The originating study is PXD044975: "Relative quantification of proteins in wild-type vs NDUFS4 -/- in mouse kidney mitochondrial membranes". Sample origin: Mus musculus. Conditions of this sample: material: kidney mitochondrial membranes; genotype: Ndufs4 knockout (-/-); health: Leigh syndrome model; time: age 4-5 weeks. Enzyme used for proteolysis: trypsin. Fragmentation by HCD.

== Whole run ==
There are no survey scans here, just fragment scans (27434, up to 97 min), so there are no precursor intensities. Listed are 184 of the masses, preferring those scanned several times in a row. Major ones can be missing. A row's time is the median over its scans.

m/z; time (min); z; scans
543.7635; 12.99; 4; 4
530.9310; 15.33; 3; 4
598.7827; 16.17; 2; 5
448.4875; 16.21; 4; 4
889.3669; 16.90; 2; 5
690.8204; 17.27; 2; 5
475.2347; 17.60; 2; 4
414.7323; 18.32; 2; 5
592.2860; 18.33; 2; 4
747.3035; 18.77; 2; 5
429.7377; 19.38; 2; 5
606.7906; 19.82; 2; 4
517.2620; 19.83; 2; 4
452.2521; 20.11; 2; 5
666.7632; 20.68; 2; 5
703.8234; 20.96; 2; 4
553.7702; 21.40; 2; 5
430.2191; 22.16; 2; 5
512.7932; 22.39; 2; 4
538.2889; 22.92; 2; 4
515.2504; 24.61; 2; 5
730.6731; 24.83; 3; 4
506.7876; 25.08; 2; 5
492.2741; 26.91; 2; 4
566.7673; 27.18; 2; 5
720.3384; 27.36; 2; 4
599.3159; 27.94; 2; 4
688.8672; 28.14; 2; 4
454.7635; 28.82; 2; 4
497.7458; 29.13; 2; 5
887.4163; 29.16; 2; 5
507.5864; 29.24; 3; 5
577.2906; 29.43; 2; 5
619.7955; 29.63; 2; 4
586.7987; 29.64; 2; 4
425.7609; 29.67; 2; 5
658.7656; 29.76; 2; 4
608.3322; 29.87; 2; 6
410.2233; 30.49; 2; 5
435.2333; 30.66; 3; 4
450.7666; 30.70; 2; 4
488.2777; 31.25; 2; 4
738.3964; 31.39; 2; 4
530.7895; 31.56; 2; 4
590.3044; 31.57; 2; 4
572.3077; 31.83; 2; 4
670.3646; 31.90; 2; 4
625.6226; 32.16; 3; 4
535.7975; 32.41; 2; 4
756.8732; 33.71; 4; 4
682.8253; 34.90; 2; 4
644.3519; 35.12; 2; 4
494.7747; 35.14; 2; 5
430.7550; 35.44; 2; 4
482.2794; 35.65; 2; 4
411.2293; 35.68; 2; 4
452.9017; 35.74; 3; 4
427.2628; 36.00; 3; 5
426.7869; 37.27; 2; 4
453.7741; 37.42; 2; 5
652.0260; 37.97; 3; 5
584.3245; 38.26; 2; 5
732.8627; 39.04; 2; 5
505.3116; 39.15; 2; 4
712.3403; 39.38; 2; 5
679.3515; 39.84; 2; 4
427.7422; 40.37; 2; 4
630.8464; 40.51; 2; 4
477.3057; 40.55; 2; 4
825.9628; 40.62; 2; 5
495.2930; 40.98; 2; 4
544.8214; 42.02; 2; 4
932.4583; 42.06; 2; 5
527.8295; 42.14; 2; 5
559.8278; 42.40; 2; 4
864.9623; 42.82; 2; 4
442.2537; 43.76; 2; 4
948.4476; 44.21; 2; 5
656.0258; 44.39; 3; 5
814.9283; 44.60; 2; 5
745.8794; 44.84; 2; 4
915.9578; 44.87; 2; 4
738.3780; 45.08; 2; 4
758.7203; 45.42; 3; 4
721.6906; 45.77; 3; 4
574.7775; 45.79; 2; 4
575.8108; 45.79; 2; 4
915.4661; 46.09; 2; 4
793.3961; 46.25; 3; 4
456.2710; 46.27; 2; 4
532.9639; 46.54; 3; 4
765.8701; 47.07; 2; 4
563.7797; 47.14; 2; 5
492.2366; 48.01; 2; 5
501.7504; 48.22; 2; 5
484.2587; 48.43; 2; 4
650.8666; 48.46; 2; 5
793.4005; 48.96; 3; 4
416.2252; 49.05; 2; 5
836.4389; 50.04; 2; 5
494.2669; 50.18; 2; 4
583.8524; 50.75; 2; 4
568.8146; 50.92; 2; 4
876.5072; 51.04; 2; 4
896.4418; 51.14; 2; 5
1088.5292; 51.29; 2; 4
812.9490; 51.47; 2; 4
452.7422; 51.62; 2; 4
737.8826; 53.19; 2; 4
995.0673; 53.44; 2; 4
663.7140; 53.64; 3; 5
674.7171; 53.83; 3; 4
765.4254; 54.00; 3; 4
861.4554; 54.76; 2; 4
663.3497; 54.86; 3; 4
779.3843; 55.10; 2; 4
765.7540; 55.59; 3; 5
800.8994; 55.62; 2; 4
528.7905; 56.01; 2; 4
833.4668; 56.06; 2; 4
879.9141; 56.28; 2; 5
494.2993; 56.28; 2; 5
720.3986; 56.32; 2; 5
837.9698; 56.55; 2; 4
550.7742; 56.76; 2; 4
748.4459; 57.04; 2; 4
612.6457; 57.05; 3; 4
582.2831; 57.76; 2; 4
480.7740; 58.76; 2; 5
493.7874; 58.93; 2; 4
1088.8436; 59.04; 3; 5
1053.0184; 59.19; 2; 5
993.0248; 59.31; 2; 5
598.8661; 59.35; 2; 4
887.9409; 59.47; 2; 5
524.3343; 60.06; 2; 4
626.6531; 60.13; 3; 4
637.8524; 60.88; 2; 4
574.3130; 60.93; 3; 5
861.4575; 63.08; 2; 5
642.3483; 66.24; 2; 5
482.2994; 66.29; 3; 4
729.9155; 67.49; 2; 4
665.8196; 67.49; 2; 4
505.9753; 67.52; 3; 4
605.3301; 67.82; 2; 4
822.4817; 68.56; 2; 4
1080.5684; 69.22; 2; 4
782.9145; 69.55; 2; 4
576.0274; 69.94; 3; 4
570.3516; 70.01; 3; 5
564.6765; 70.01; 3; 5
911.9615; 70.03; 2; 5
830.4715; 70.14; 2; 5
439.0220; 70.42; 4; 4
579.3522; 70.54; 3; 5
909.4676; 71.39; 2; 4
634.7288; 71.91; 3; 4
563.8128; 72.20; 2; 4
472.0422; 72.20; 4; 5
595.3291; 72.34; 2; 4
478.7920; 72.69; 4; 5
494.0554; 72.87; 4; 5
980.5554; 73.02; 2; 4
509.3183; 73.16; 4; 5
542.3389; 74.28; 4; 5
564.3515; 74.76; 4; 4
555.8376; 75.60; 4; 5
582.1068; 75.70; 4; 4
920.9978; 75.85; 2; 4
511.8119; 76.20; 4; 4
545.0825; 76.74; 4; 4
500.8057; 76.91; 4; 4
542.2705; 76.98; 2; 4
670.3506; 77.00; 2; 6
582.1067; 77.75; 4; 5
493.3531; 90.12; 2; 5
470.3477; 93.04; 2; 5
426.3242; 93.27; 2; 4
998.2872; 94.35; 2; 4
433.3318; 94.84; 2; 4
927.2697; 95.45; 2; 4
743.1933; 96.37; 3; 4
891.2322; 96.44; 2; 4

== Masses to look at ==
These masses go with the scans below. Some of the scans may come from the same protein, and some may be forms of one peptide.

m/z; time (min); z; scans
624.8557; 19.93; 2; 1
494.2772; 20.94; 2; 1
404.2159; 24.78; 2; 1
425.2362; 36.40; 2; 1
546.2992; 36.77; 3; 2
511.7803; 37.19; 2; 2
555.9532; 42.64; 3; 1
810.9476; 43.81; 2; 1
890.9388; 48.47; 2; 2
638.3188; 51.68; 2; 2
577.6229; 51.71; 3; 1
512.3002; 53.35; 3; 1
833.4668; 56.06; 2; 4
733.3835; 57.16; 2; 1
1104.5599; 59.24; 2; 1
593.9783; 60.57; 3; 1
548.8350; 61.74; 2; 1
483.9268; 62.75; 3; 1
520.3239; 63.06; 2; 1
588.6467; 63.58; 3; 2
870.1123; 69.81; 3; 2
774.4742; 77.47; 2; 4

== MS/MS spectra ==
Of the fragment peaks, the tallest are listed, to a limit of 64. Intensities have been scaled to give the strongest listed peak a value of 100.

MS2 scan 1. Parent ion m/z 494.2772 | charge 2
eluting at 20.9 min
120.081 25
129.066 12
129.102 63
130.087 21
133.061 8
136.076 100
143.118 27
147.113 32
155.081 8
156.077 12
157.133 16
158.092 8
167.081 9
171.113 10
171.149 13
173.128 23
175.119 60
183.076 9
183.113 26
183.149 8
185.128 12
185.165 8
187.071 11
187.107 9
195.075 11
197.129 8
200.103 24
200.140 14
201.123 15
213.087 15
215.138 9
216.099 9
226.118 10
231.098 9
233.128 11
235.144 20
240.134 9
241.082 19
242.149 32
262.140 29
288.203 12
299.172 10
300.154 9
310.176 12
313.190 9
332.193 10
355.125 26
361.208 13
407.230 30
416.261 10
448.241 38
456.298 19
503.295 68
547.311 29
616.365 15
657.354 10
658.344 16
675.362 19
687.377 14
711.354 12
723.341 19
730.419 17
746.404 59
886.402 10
Interpretation: AGIAQVSVDK - 99%
Matched peaks: 147.11 is y1; 262.14 is y2; 361.21 is y3; 448.24 is y4; 547.31 is y5; 675.36 is y6; 746.40 is y7; 129.07 is b2; 242.15 is b3; 313.19 is b4; 129.10 is y1-18; 130.09 is y1-17; 657.35 is y6-18; 658.34 is y6-17; 299.17 is int. AQV

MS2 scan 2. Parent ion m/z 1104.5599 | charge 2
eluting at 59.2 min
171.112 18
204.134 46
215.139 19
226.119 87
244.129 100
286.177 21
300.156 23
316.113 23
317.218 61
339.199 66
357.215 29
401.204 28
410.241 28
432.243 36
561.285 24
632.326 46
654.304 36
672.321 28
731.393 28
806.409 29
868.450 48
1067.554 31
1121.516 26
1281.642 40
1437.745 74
Interpretation: AATLADEVGVDVAQHVAEDLGK - 99%
Matched peaks: 204.13 is y2; 317.22 is y3; 432.24 is y4; 561.29 is y5; 632.33 is y6; 731.39 is y7; 868.45 is y8; 1067.55 is y10; 1281.64 is y12; 1437.75 is y14; 244.13 is b3; 357.22 is b4; 672.32 is b7; 226.12 is b3-18; 339.20 is b4-18; 410.24 is b5-18; 654.30 is b7-18; 171.11 is int. VA; 215.14 is int. TL; 286.18 is int. ATL; 300.16 is int. LAD; 316.11 is int. ADE; 401.20 is int. TLAD

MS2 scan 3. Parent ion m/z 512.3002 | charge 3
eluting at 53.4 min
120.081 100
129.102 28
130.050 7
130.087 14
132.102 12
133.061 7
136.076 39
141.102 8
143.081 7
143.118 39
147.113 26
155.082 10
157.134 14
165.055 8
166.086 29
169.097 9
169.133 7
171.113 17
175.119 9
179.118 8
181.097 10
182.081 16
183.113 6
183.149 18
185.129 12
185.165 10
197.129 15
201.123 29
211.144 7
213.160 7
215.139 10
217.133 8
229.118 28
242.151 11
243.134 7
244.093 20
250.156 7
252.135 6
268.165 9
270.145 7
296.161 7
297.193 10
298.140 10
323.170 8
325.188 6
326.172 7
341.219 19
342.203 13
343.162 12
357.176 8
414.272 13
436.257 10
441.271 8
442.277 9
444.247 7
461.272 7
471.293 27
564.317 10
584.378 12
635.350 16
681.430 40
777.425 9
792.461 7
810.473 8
Interpretation: GLVDQLVEPLGPGIK - 99%
Matched peaks: 147.11 is y1; 414.27 is y4; 471.29 is y5; 584.38 is y6; 681.43 is y7; 341.22 is y7(2+); 810.47 is y8; 171.11 is b2; 129.10 is y1-18; 130.09 is y1-17; 792.46 is y8-18; 143.12 is a2; 268.17 is int. PLG; 325.19 is int. LGPG; 326.17 is int. VEP; 342.20 is int. LVE; 343.16 is int. VDQ; 357.18 is int. DQL

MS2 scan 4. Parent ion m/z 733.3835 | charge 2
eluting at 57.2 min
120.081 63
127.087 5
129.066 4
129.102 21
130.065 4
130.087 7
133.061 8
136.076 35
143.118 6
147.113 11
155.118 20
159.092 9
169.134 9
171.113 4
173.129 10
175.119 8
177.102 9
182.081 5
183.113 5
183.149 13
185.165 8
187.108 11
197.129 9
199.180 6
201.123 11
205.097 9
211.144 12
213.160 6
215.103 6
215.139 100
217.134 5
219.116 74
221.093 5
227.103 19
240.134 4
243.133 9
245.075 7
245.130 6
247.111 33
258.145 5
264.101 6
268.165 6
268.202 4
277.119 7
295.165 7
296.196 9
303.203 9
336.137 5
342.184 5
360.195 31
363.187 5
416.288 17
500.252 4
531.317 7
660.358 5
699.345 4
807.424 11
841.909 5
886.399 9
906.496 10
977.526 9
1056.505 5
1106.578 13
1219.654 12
Interpretation: M(+15.99)VIEAVFEDLGVK - 99%
Matched peaks: 147.11 is y1; 303.20 is y3; 416.29 is y4; 531.32 is y5; 660.36 is y6; 807.42 is y7; 906.50 is y8; 977.53 is y9; 1106.58 is y10; 1219.65 is y11; 247.11 is b2; 360.20 is b3; 129.10 is y1-18; 130.09 is y1-17; 183.11 is b2-64; 296.20 is b3-64; 342.18 is b3-18; 219.12 is a2; 120.08 is F immonium

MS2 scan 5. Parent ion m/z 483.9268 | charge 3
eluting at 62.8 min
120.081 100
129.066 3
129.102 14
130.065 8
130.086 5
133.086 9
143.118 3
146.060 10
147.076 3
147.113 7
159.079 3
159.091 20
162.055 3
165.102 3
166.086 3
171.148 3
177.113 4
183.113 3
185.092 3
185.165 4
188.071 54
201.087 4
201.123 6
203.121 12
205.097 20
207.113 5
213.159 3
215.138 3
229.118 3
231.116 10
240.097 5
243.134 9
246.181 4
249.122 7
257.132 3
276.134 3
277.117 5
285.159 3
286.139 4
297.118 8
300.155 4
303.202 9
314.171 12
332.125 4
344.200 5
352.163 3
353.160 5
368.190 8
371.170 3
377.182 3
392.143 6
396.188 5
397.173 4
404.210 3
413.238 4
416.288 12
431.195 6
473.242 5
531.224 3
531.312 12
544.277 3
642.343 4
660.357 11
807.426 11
Compared with scan 4, this peptide measures about 15.99 Da lighter. Shared peaks include scan 4's y1, y3, y4, y5, y6 and y7. Shifted by that mass: that scan's b2 to 231.12, b3 to 344.20.
Interpretation: MVIEAVFEDLGVK - 99%
Matched peaks: 147.11 is y1; 246.18 is y2; 303.20 is y3; 416.29 is y4; 531.31 is y5; 660.36 is y6; 807.43 is y7; 404.21 is y7(2+); 231.12 is b2; 344.20 is b3; 473.24 is b4; 544.28 is b5; 129.10 is y1-18; 130.09 is y1-17; 642.34 is y6-18; 203.12 is a2; 185.17 is int. VI-28; 201.09 is int. EA; 201.12 is int. DL-28; 213.16 is int. VI; 215.14 is int. IE-28; 229.12 is int. DL; 243.13 is int. IE; 249.12 is int. FE-28; 277.12 is int. FE; 286.14 is int. DLG; 300.16 is int. EAV; 314.17 is int. IEA; 392.14 is int. FED; 413.24 is int. VIEA; 120.08 is F immonium

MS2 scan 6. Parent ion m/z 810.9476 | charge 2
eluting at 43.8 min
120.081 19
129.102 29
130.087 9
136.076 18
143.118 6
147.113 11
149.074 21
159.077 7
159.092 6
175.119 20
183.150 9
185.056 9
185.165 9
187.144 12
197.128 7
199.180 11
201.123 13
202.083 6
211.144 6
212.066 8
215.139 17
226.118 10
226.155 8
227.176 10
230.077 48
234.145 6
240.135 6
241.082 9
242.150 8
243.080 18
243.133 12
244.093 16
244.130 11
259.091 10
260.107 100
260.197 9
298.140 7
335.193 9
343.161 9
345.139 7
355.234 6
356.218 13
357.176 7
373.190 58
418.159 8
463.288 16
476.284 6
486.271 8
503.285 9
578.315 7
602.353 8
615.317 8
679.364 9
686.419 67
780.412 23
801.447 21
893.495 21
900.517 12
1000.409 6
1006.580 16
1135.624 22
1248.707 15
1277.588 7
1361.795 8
Interpretation: MQLLEIITTDKTSK - 99%
Matched peaks: 147.11 is y1; 234.15 is y2; 335.19 is y3; 463.29 is y4; 578.32 is y5; 679.36 is y6; 780.41 is y7; 893.50 is y8; 1006.58 is y9; 1135.62 is y10; 1248.71 is y11; 1361.80 is y12; 260.11 is b2; 373.19 is b3; 486.27 is b4; 615.32 is b5; 129.10 is y1-18; 130.09 is y1-17; 243.08 is b2-17; 355.23 is int. QLL; 356.22 is int. LLE

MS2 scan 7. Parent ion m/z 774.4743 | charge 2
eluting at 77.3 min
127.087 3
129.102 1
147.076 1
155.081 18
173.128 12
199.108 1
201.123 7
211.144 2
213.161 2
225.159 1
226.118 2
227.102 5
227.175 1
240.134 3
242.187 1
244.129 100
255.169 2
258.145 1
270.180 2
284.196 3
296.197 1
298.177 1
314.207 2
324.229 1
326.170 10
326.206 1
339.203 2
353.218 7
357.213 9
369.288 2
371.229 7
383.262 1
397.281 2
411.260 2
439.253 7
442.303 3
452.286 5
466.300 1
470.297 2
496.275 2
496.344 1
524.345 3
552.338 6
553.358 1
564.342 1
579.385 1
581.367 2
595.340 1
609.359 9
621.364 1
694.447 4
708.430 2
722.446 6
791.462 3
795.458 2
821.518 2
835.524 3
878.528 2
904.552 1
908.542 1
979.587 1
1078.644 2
Interpretation: TVLGVPEVLLGILPGA - 99%
Matched peaks: 147.08 is y2; 244.13 is y3; 357.21 is y4; 201.12 is b2; 314.21 is b3; 371.23 is b4; 470.30 is b5; 795.46 is b8; 908.54 is b9; 1078.64 is b11; 226.12 is y3-18; 339.20 is y4-18; 296.20 is b3-18; 353.22 is b4-18; 452.29 is b5-18; 173.13 is a2; 442.30 is a5; 127.09 is int. PG-28; 155.08 is int. PG; 199.11 is int. PE-28; 211.14 is int. LP; 213.16 is int. VL; 227.10 is int. PE; 227.18 is int. LL; 270.18 is int. VLG; 284.20 is int. LLG; 324.23 is int. ILP; 326.17 is int. VPE; 383.26 is int. VLLG; 397.28 is int. LLGI; 439.25 is int. PEVL; 552.34 is int. PEVLL; 609.36 is int. PEVLLG

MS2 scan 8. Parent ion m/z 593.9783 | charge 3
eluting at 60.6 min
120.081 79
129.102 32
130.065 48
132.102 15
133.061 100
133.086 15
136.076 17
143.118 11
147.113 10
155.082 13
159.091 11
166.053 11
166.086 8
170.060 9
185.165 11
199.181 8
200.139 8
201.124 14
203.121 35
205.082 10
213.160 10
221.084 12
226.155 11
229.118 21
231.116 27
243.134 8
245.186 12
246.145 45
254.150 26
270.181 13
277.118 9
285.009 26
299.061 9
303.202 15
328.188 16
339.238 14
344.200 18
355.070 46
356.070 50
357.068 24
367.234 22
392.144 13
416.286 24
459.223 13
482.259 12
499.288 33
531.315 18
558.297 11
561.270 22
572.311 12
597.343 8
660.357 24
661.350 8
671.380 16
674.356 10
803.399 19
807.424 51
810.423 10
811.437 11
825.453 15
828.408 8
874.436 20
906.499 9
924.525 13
Relative to scan 4, this peptide measures about 314.16 Da heavier. The peaks in common include scan 4's y1, y3, y4, y5, y6, y7 and y8. Shifted by that mass: scan 4's b2 to 561.27 (b5 here), b3 to 674.36 (b6 here).
Interpretation: KADM(+15.99)VIEAVFEDLGVK - 99%
Matched peaks: 147.11 is y1; 303.20 is y3; 416.29 is y4; 531.32 is y5; 660.36 is y6; 807.42 is y7; 906.50 is y8; 200.14 is b2; 561.27 is b5; 674.36 is b6; 803.40 is b7; 874.44 is b8; 129.10 is y1-18; 270.18 is int. LGV; 392.14 is int. FED; 120.08 is F immonium

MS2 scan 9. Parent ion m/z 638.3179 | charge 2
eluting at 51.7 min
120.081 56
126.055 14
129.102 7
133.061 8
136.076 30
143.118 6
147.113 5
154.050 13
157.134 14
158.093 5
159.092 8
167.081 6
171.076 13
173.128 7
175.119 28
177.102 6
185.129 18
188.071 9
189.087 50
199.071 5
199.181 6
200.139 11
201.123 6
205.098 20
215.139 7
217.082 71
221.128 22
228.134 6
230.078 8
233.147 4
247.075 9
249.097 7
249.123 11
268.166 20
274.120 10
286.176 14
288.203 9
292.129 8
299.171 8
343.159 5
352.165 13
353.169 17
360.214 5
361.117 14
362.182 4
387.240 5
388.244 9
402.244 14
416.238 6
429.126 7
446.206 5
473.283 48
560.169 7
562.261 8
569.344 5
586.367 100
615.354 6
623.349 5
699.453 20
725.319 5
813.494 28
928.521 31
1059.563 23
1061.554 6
Interpretation: SEMDNILANLR - 90%
Matched peaks: 175.12 is y1; 288.20 is y2; 402.24 is y3; 473.28 is y4; 586.37 is y5; 699.45 is y6; 813.49 is y7; 928.52 is y8; 1059.56 is y9; 217.08 is b2; 158.09 is y1-17; 569.34 is y5-17; 199.07 is b2-18; 560.17 is b5-17; 189.09 is a2; 157.13 is int. LA-28; 185.13 is int. LA; 200.14 is int. NI-28; 228.13 is int. NI; 230.08 is int. DN; 247.08 is int. MD; 299.17 is int. LAN; 343.16 is int. DNI; 361.12 is int. MDN

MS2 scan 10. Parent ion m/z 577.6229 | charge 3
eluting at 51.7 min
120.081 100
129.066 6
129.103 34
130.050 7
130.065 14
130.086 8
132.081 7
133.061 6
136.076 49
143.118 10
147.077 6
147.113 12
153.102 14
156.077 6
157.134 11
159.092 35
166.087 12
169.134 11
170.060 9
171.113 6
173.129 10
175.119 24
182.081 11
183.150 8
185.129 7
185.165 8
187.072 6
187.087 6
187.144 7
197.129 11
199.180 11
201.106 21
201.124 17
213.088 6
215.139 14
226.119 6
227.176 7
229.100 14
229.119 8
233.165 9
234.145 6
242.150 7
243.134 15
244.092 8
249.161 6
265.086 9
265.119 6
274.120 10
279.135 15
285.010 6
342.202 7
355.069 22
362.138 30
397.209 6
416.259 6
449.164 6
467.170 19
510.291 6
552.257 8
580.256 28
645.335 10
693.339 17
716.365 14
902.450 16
Interpretation: IEVMNEIWANDQIR - 95%
Matched peaks: 175.12 is y1; 416.26 is y3; 645.34 is y5; 716.37 is y6; 902.45 is y7; 243.13 is b2; 342.20 is b3; 215.14 is a2; 159.09 is W immonium

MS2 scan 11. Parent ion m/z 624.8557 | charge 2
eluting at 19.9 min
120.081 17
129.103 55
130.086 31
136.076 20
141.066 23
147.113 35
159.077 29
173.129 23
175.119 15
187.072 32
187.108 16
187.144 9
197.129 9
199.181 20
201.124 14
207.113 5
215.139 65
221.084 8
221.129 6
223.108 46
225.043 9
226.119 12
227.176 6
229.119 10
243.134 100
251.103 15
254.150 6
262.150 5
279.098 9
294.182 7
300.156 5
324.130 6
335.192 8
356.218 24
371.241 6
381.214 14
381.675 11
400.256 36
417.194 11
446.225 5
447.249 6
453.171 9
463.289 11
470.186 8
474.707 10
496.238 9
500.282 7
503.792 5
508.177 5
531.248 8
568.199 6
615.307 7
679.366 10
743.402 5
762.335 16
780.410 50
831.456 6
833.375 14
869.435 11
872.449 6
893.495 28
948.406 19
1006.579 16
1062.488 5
Compared with scan 6, the neutral mass is about 372.18 Da lighter. Shared peaks include scan 6's y1, y3, y4, y6, y7, y8 and y9. Shifted by that mass: that scan's b5 to 243.13 (b2 here).
Interpretation: LEIITTDKTSK - 99%
Matched peaks: 147.11 is y1; 335.19 is y3; 463.29 is y4; 679.37 is y6; 780.41 is y7; 893.50 is y8; 447.25 is y8(2+); 1006.58 is y9; 503.79 is y9(2+); 243.13 is b2; 356.22 is b3; 129.10 is y1-18; 130.09 is y1-17; 215.14 is a2; 446.23 is int. TTDK

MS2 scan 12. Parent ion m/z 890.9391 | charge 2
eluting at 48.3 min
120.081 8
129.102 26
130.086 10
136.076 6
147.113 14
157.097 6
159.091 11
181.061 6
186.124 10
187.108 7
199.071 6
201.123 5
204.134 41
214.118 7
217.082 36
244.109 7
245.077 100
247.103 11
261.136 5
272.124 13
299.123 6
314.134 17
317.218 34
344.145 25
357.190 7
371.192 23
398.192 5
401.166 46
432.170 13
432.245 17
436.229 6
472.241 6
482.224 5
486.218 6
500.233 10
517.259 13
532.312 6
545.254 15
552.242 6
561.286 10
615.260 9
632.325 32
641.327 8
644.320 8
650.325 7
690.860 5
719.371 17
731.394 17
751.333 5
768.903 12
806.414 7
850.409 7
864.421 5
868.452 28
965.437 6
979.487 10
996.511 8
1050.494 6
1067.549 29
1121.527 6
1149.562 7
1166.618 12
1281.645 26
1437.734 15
Relative to scan 2, this peptide measures about 427.24 Da lighter. Shared peaks include scan 2's y4, y5, y6, y7, y8, y10, y12 and y14. Shifted by that mass: that scan's b7 to 245.08 (b2 here).
Interpretation: DEVGVDVAQHVAEDLGK - 99%
Matched peaks: 147.11 is y1; 204.13 is y2; 317.22 is y3; 432.25 is y4; 561.29 is y5; 632.33 is y6; 731.39 is y7; 868.45 is y8; 996.51 is y9; 1067.55 is y10; 1166.62 is y11; 1281.65 is y12; 641.33 is y12(2+); 690.86 is y13(2+); 1437.73 is y14; 719.37 is y14(2+); 768.90 is y15(2+); 245.08 is b2; 344.15 is b3; 401.17 is b4; 500.23 is b5; 615.26 is b6; 1050.49 is b10; 1149.56 is b11; 129.10 is y1-18; 130.09 is y1-17; 186.12 is y2-18; 187.11 is y2-17; 979.49 is y9-17; 482.22 is b5-18; 217.08 is a2; 472.24 is a5; 157.10 is int. VG; 272.12 is int. GVD; 371.19 is int. VGVD; 436.23 is int. VAQH

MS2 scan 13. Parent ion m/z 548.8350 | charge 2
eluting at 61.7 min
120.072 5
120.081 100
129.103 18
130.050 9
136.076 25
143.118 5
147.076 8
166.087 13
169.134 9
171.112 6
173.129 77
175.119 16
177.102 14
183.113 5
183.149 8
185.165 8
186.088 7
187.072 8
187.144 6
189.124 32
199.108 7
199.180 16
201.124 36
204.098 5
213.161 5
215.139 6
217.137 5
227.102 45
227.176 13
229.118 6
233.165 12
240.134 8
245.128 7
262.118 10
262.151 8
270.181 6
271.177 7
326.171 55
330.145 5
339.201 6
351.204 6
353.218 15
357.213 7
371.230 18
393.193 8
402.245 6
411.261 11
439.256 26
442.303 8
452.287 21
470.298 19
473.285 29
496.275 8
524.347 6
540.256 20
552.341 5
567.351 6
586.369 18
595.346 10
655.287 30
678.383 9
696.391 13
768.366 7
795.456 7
Relative to scan 7, this peptide measures about 451.28 Da lighter. The peaks in common include scan 7's b2, b4, b5 and b8.
Interpretation: TVLGVPEVLLG - 99%
Matched peaks: 189.12 is y2; 201.12 is b2; 371.23 is b4; 470.30 is b5; 567.35 is b6; 696.39 is b7; 795.46 is b8; 171.11 is y2-18; 183.11 is b2-18; 353.22 is b4-18; 452.29 is b5-18; 678.38 is b7-18; 173.13 is a2; 442.30 is a5; 270.18 is int. VLG; 326.17 is int. VPE; 439.26 is int. PEVL; 552.34 is int. PEVLL

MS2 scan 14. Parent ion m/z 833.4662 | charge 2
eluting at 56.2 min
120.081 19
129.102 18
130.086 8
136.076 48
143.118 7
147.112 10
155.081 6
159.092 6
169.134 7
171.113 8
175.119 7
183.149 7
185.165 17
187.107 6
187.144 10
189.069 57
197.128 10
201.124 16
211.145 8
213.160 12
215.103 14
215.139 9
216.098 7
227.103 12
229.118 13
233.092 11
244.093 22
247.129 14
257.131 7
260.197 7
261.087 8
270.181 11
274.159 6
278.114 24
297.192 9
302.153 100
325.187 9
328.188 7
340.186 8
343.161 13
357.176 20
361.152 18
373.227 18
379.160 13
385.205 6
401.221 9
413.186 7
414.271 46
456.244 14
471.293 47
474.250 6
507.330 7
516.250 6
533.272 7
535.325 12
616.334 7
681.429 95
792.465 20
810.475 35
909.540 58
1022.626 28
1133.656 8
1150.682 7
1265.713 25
Relative to scan 3, the neutral mass is about 131.04 Da heavier. Shared peaks include that scan's y1, y4, y5, y7 and y8. Shifted by that mass: that scan's b2 to 302.15 (b3 here).
Interpretation: MGLVDQLVEPLGPGIK - 99%
Matched peaks: 147.11 is y1; 260.20 is y2; 414.27 is y4; 471.29 is y5; 681.43 is y7; 810.48 is y8; 909.54 is y9; 1022.63 is y10; 1150.68 is y11; 1265.71 is y12; 189.07 is b2; 302.15 is b3; 401.22 is b4; 516.25 is b5; 129.10 is y1-18; 130.09 is y1-17; 792.47 is y8-18; 1133.66 is y11-17; 274.16 is a3; 373.23 is a4; 143.12 is int. GL-28; 155.08 is int. GP; 171.11 is int. GL; 183.15 is int. PL-28; 185.17 is int. LV-28; 187.11 is int. VD-28; 201.12 is int. VE-28; 211.15 is int. PL; 213.16 is int. LV; 215.10 is int. VD; 216.10 is int. DQ-28; 227.10 is int. EP; 229.12 is int. VE; 244.09 is int. DQ; 270.18 is int. GLV; 325.19 is int. LGPG; 328.19 is int. LVD; 340.19 is int. EPL; 343.16 is int. VDQ; 357.18 is int. DQL; 385.21 is int. GLVD; 456.24 is int. LVDQ; 535.33 is int. PLGPGI

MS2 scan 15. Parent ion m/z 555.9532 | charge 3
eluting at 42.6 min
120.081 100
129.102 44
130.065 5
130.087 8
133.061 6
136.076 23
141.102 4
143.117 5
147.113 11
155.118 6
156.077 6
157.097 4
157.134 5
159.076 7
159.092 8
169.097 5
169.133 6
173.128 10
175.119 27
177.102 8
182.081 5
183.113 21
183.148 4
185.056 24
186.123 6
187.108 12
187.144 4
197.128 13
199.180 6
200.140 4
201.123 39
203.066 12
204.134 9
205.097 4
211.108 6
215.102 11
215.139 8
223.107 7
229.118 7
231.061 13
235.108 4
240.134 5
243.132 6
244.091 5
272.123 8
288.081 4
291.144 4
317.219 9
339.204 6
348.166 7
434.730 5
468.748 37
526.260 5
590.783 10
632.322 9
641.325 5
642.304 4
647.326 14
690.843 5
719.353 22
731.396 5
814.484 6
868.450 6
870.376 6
Compared with scan 12, the neutral mass is about 115.03 Da lighter. The peaks in common include scan 12's y1, y2, y3, y6, y7, y8 and y12(2+). Moved by the same mass: scan 12's b3 to 229.12 (b2 here).
Interpretation: EVGVDVAQHVAEDLGK - 99%
Matched peaks: 147.11 is y1; 204.13 is y2; 317.22 is y3; 632.32 is y6; 731.40 is y7; 868.45 is y8; 434.73 is y8(2+); 641.33 is y12(2+); 229.12 is b2; 129.10 is y1-18; 130.09 is y1-17; 186.12 is y2-18; 187.11 is y2-17; 211.11 is b2-18; 201.12 is a2

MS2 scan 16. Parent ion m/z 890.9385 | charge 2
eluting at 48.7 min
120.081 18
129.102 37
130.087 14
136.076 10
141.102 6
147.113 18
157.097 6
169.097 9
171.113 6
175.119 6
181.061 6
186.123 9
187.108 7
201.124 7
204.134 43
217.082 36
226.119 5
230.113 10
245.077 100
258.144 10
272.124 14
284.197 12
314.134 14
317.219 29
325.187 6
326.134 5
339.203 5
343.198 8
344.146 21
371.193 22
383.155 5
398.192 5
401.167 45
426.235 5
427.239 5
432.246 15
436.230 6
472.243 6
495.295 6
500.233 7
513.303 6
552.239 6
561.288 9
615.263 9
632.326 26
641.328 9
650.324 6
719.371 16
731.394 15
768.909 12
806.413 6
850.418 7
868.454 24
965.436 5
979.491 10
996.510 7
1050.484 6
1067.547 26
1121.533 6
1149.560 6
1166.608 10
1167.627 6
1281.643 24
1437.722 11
The same precursor as scan 12 and at about the same time. Recurring here: that scan's y9, y10, y11, y12, y12(2+), y14, y14(2+) and y15(2+).
Interpretation: DEVGVDVAQHVAEDLGK - 99%
Matched peaks: 147.11 is y1; 204.13 is y2; 317.22 is y3; 432.25 is y4; 561.29 is y5; 632.33 is y6; 731.39 is y7; 868.45 is y8; 996.51 is y9; 1067.55 is y10; 1166.61 is y11; 1281.64 is y12; 641.33 is y12(2+); 1437.72 is y14; 719.37 is y14(2+); 768.91 is y15(2+); 245.08 is b2; 344.15 is b3; 401.17 is b4; 500.23 is b5; 615.26 is b6; 1050.48 is b10; 1149.56 is b11; 129.10 is y1-18; 130.09 is y1-17; 186.12 is y2-18; 187.11 is y2-17; 979.49 is y9-17; 326.13 is b3-18; 383.16 is b4-18; 217.08 is a2; 472.24 is a5; 157.10 is int. VG; 171.11 is int. VA; 272.12 is int. GVD; 371.19 is int. VGVD; 436.23 is int. VAQH

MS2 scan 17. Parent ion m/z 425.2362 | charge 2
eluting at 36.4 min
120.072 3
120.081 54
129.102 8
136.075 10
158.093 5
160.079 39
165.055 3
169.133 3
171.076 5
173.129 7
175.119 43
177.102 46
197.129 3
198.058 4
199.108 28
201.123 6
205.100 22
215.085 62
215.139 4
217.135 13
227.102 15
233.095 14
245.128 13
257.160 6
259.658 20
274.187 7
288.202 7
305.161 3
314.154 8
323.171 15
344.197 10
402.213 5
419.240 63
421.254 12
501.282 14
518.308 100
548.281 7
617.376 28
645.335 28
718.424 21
Interpretation: MTVPFVR - 99%
Matched peaks: 175.12 is y1; 274.19 is y2; 421.25 is y3; 518.31 is y4; 259.66 is y4(2+); 617.38 is y5; 718.42 is y6; 233.10 is b2; 158.09 is y1-17; 257.16 is y2-17; 501.28 is y4-17; 215.09 is b2-18; 314.15 is b3-18; 205.10 is a2; 169.13 is int. VP-28; 173.13 is int. TV-28; 197.13 is int. VP; 201.12 is int. TV; 217.14 is int. PF-28; 245.13 is int. PF; 344.20 is int. VPF; 120.08 is F immonium

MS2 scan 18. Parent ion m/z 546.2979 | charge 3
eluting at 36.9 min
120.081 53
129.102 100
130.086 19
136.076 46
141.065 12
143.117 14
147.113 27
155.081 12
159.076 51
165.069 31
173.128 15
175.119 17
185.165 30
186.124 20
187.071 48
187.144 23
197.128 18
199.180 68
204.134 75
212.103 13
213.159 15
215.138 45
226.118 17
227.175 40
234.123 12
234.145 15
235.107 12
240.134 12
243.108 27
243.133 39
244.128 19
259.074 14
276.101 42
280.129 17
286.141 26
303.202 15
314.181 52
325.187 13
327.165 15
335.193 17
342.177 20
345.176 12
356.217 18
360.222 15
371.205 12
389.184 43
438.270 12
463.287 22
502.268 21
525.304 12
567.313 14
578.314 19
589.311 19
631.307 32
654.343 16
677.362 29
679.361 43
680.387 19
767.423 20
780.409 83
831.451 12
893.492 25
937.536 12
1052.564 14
Relative to scan 6, the neutral mass is about 15.99 Da heavier. Recurring here: that scan's y1, y2, y3, y4, y5, y6, y7 and y8. Shifted by that mass: scan 6's b2 to 276.10, b3 to 389.18, b4 to 502.27, b5 to 631.31.
Interpretation: M(+15.99)QLLEIITTDKTSK - 99%
Matched peaks: 147.11 is y1; 234.15 is y2; 335.19 is y3; 463.29 is y4; 578.31 is y5; 679.36 is y6; 780.41 is y7; 893.49 is y8; 276.10 is b2; 389.18 is b3; 502.27 is b4; 631.31 is b5; 129.10 is y1-18; 130.09 is y1-17; 212.10 is b2-64; 259.07 is b2-17; 325.19 is b3-64; 438.27 is b4-64; 567.31 is b5-64; 327.17 is int. TDK-18; 345.18 is int. TDK; 356.22 is int. LLE

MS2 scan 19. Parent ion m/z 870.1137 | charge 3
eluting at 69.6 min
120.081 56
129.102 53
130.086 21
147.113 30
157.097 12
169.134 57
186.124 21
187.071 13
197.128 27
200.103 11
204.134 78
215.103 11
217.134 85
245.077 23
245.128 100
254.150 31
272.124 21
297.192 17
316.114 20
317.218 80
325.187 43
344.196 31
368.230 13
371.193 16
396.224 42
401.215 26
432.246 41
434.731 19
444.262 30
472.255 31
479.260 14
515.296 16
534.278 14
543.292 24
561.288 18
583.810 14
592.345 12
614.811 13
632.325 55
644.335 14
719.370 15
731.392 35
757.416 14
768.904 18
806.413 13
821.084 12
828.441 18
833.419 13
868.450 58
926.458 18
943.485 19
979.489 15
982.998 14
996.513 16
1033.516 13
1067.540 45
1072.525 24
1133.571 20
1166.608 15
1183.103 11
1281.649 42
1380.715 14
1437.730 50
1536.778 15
Compared with scan 2, this peptide measures about 400.21 Da heavier. Shared peaks include scan 2's y4, y5, y6, y7, y8, y10, y12 and y14. Moved by the same mass: scan 2's b3 to 644.34 (b7 here), b4 to 757.42 (b8 here), b7 to 1072.53 (b11 here).
Interpretation: FPVGAATLADEVGVDVAQHVAEDLGK - 95%
Matched peaks: 147.11 is y1; 204.13 is y2; 317.22 is y3; 432.25 is y4; 561.29 is y5; 632.33 is y6; 731.39 is y7; 868.45 is y8; 434.73 is y8(2+); 996.51 is y9; 1067.54 is y10; 534.28 is y10(2+); 1166.61 is y11; 583.81 is y11(2+); 1281.65 is y12; 1380.72 is y13; 1437.73 is y14; 719.37 is y14(2+); 768.90 is y15(2+); 833.42 is y16(2+); 926.46 is y18(2+); 983.00 is y19(2+); 1033.52 is y20(2+); 821.08 is y25(3+); 245.13 is b2; 344.20 is b3; 401.22 is b4; 472.26 is b5; 543.29 is b6; 644.34 is b7; 757.42 is b8; 943.49 is b10; 1072.53 is b11; 129.10 is y1-18; 130.09 is y1-17; 186.12 is y2-18; 979.49 is y9-17; 217.13 is a2; 444.26 is a5; 515.30 is a6; 157.10 is int. VG; 169.13 is int. PV-28; 187.07 is int. AD; 197.13 is int. PV; 200.10 is int. AQ; 215.10 is int. VD; 245.08 is int. DE; 254.15 is int. PVG; 272.12 is int. GVD; 316.11 is int. ADE; 325.19 is int. PVGA; 371.19 is int. VGVD; 396.22 is int. PVGAA; 120.08 is F immonium

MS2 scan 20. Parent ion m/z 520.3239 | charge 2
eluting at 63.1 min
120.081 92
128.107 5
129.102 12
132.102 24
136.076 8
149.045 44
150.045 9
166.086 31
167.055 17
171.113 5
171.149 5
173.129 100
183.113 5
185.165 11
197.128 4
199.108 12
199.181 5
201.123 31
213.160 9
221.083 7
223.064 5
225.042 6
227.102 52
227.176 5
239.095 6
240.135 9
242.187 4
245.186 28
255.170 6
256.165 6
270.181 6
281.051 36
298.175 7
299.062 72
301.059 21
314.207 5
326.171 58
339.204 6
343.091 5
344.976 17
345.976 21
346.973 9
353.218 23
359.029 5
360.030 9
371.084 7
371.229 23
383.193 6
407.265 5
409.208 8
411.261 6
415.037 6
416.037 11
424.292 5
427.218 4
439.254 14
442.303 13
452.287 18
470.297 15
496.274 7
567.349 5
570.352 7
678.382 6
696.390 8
Against scan 13, this peptide measures about 57.02 Da lighter. Recurring here: that scan's b2, b4, b5, b6 and b7. Shifted by that mass: that scan's y2 to 132.10 (y1 here).
Interpretation: TVLGVPEVLL - 99%
Matched peaks: 132.10 is y1; 245.19 is y2; 570.35 is y5; 201.12 is b2; 314.21 is b3; 371.23 is b4; 470.30 is b5; 567.35 is b6; 696.39 is b7; 227.18 is y2-18; 183.11 is b2-18; 353.22 is b4-18; 452.29 is b5-18; 678.38 is b7-18; 173.13 is a2; 442.30 is a5; 270.18 is int. VLG; 326.17 is int. VPE; 383.19 is int. GVPE; 439.25 is int. PEVL

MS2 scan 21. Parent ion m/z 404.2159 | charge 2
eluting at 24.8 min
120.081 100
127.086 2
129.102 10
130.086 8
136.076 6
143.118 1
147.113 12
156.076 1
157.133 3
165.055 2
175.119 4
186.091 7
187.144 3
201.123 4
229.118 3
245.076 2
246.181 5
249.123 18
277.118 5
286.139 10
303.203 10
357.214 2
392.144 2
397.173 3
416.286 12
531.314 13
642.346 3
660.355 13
Against scan 5, the neutral mass is about 642.34 Da lighter. The peaks in common include that scan's y1, y2, y3, y4, y5 and y6.
Interpretation: FEDLGVK - 99%
Matched peaks: 147.11 is y1; 246.18 is y2; 303.20 is y3; 416.29 is y4; 531.31 is y5; 660.36 is y6; 277.12 is b2; 392.14 is b3; 129.10 is y1-18; 130.09 is y1-17; 642.35 is y6-18; 249.12 is a2; 201.12 is int. DL-28; 229.12 is int. DL; 245.08 is int. ED; 286.14 is int. DLG; 120.08 is F immonium

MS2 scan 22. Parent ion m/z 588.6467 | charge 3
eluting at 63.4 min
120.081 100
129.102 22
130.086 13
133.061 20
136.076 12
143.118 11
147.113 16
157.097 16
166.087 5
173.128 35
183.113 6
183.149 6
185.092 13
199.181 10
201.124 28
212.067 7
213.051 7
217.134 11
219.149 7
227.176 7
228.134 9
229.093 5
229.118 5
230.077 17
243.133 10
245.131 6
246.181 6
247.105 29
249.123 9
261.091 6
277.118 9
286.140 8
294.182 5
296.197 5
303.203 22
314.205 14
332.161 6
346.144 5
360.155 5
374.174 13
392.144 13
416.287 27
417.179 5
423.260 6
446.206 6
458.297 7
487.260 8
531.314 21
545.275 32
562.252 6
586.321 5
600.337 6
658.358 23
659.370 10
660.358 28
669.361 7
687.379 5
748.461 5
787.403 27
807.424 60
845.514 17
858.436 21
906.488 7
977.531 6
Relative to scan 8, the neutral mass is about 15.99 Da lighter. Recurring here: scan 8's y1, y3, y4, y5, y6, y7 and y8. Shifted by that mass: scan 8's b5 to 545.28, b6 to 658.36, b7 to 787.40, b8 to 858.44.
Interpretation: KADMVIEAVFEDLGVK - 99%
Matched peaks: 147.11 is y1; 246.18 is y2; 303.20 is y3; 416.29 is y4; 531.31 is y5; 660.36 is y6; 807.42 is y7; 906.49 is y8; 977.53 is y9; 446.21 is b4; 545.28 is b5; 658.36 is b6; 787.40 is b7; 858.44 is b8; 129.10 is y1-18; 130.09 is y1-17; 183.11 is b2-17; 157.10 is int. GV; 201.12 is int. DL-28; 229.12 is int. DL; 243.13 is int. IE; 249.12 is int. FE-28; 277.12 is int. FE; 286.14 is int. DLG; 346.14 is int. DMV; 392.14 is int. FED; 417.18 is int. ADMV; 120.08 is F immonium

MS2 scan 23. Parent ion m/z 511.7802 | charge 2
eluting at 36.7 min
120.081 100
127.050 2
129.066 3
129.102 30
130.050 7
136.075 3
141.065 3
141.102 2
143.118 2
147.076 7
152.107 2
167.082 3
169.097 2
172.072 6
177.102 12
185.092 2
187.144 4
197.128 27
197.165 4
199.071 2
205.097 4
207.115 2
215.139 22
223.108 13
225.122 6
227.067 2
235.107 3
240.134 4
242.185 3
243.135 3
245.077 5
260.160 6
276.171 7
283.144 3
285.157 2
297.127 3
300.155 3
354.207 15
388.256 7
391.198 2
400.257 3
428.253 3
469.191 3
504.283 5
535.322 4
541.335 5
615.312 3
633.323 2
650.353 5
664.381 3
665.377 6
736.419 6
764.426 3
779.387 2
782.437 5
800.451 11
Interpretation: KLDALTTGFG - 65%
Matched peaks: 223.11 is y2; 242.19 is b2; 428.25 is b4; 541.34 is b5; 800.45 is b8; 205.10 is y2-18; 782.44 is b8-18; 400.26 is a4; 300.16 is int. LDA; 120.08 is F immonium

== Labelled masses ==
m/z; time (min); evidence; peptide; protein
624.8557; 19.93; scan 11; LEIITTDKTSK; Hadha
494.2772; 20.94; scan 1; AGIAQVSVDK; Hadha
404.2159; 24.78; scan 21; FEDLGVK; Hadha
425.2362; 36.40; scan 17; MTVPFVR; Hadha
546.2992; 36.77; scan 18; M(+15.99)QLLEIITTDKTSK; Hadha
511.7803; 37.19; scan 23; KLDALTTGFG (uncertain); Hadha, if the peptide is right
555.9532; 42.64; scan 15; EVGVDVAQHVAEDLGK; Hadha
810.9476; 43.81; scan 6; MQLLEIITTDKTSK; Hadha
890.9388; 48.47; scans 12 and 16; DEVGVDVAQHVAEDLGK; Hadha
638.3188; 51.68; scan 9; SEMDNILANLR; Hadha
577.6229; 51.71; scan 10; IEVMNEIWANDQIR; Hadha
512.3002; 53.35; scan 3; GLVDQLVEPLGPGIK; Hadha
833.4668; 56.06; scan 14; MGLVDQLVEPLGPGIK; Hadha
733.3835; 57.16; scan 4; M(+15.99)VIEAVFEDLGVK; Hadha
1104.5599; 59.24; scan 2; AATLADEVGVDVAQHVAEDLGK; Hadha
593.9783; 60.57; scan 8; KADM(+15.99)VIEAVFEDLGVK; Hadha
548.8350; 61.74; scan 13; TVLGVPEVLLG; Hadha
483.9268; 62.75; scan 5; MVIEAVFEDLGVK; Hadha
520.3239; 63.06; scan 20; TVLGVPEVLL; Hadha
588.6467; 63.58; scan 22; KADMVIEAVFEDLGVK; Hadha
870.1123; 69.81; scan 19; FPVGAATLADEVGVDVAQHVAEDLGK; Hadha
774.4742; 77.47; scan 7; TVLGVPEVLLGILPGA; Hadha

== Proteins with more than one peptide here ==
- Scans 1, 2, 3, 4, 5, 6, 7, 8, 9, 10, 11, 12, 13, 14, 15, 16, 17, 18, 19, 20, 21 and 22: 18 peptides of Trifunctional enzyme subunit alpha, mitochondrial (Hadha, Q8BMS1). These scans cover residues 73-86, 167-182, 215-230, 273-279, 374-383, 440-455, 506-519, 580-605 and 650-660 of its 763 residues. Scan 23 may belong here too.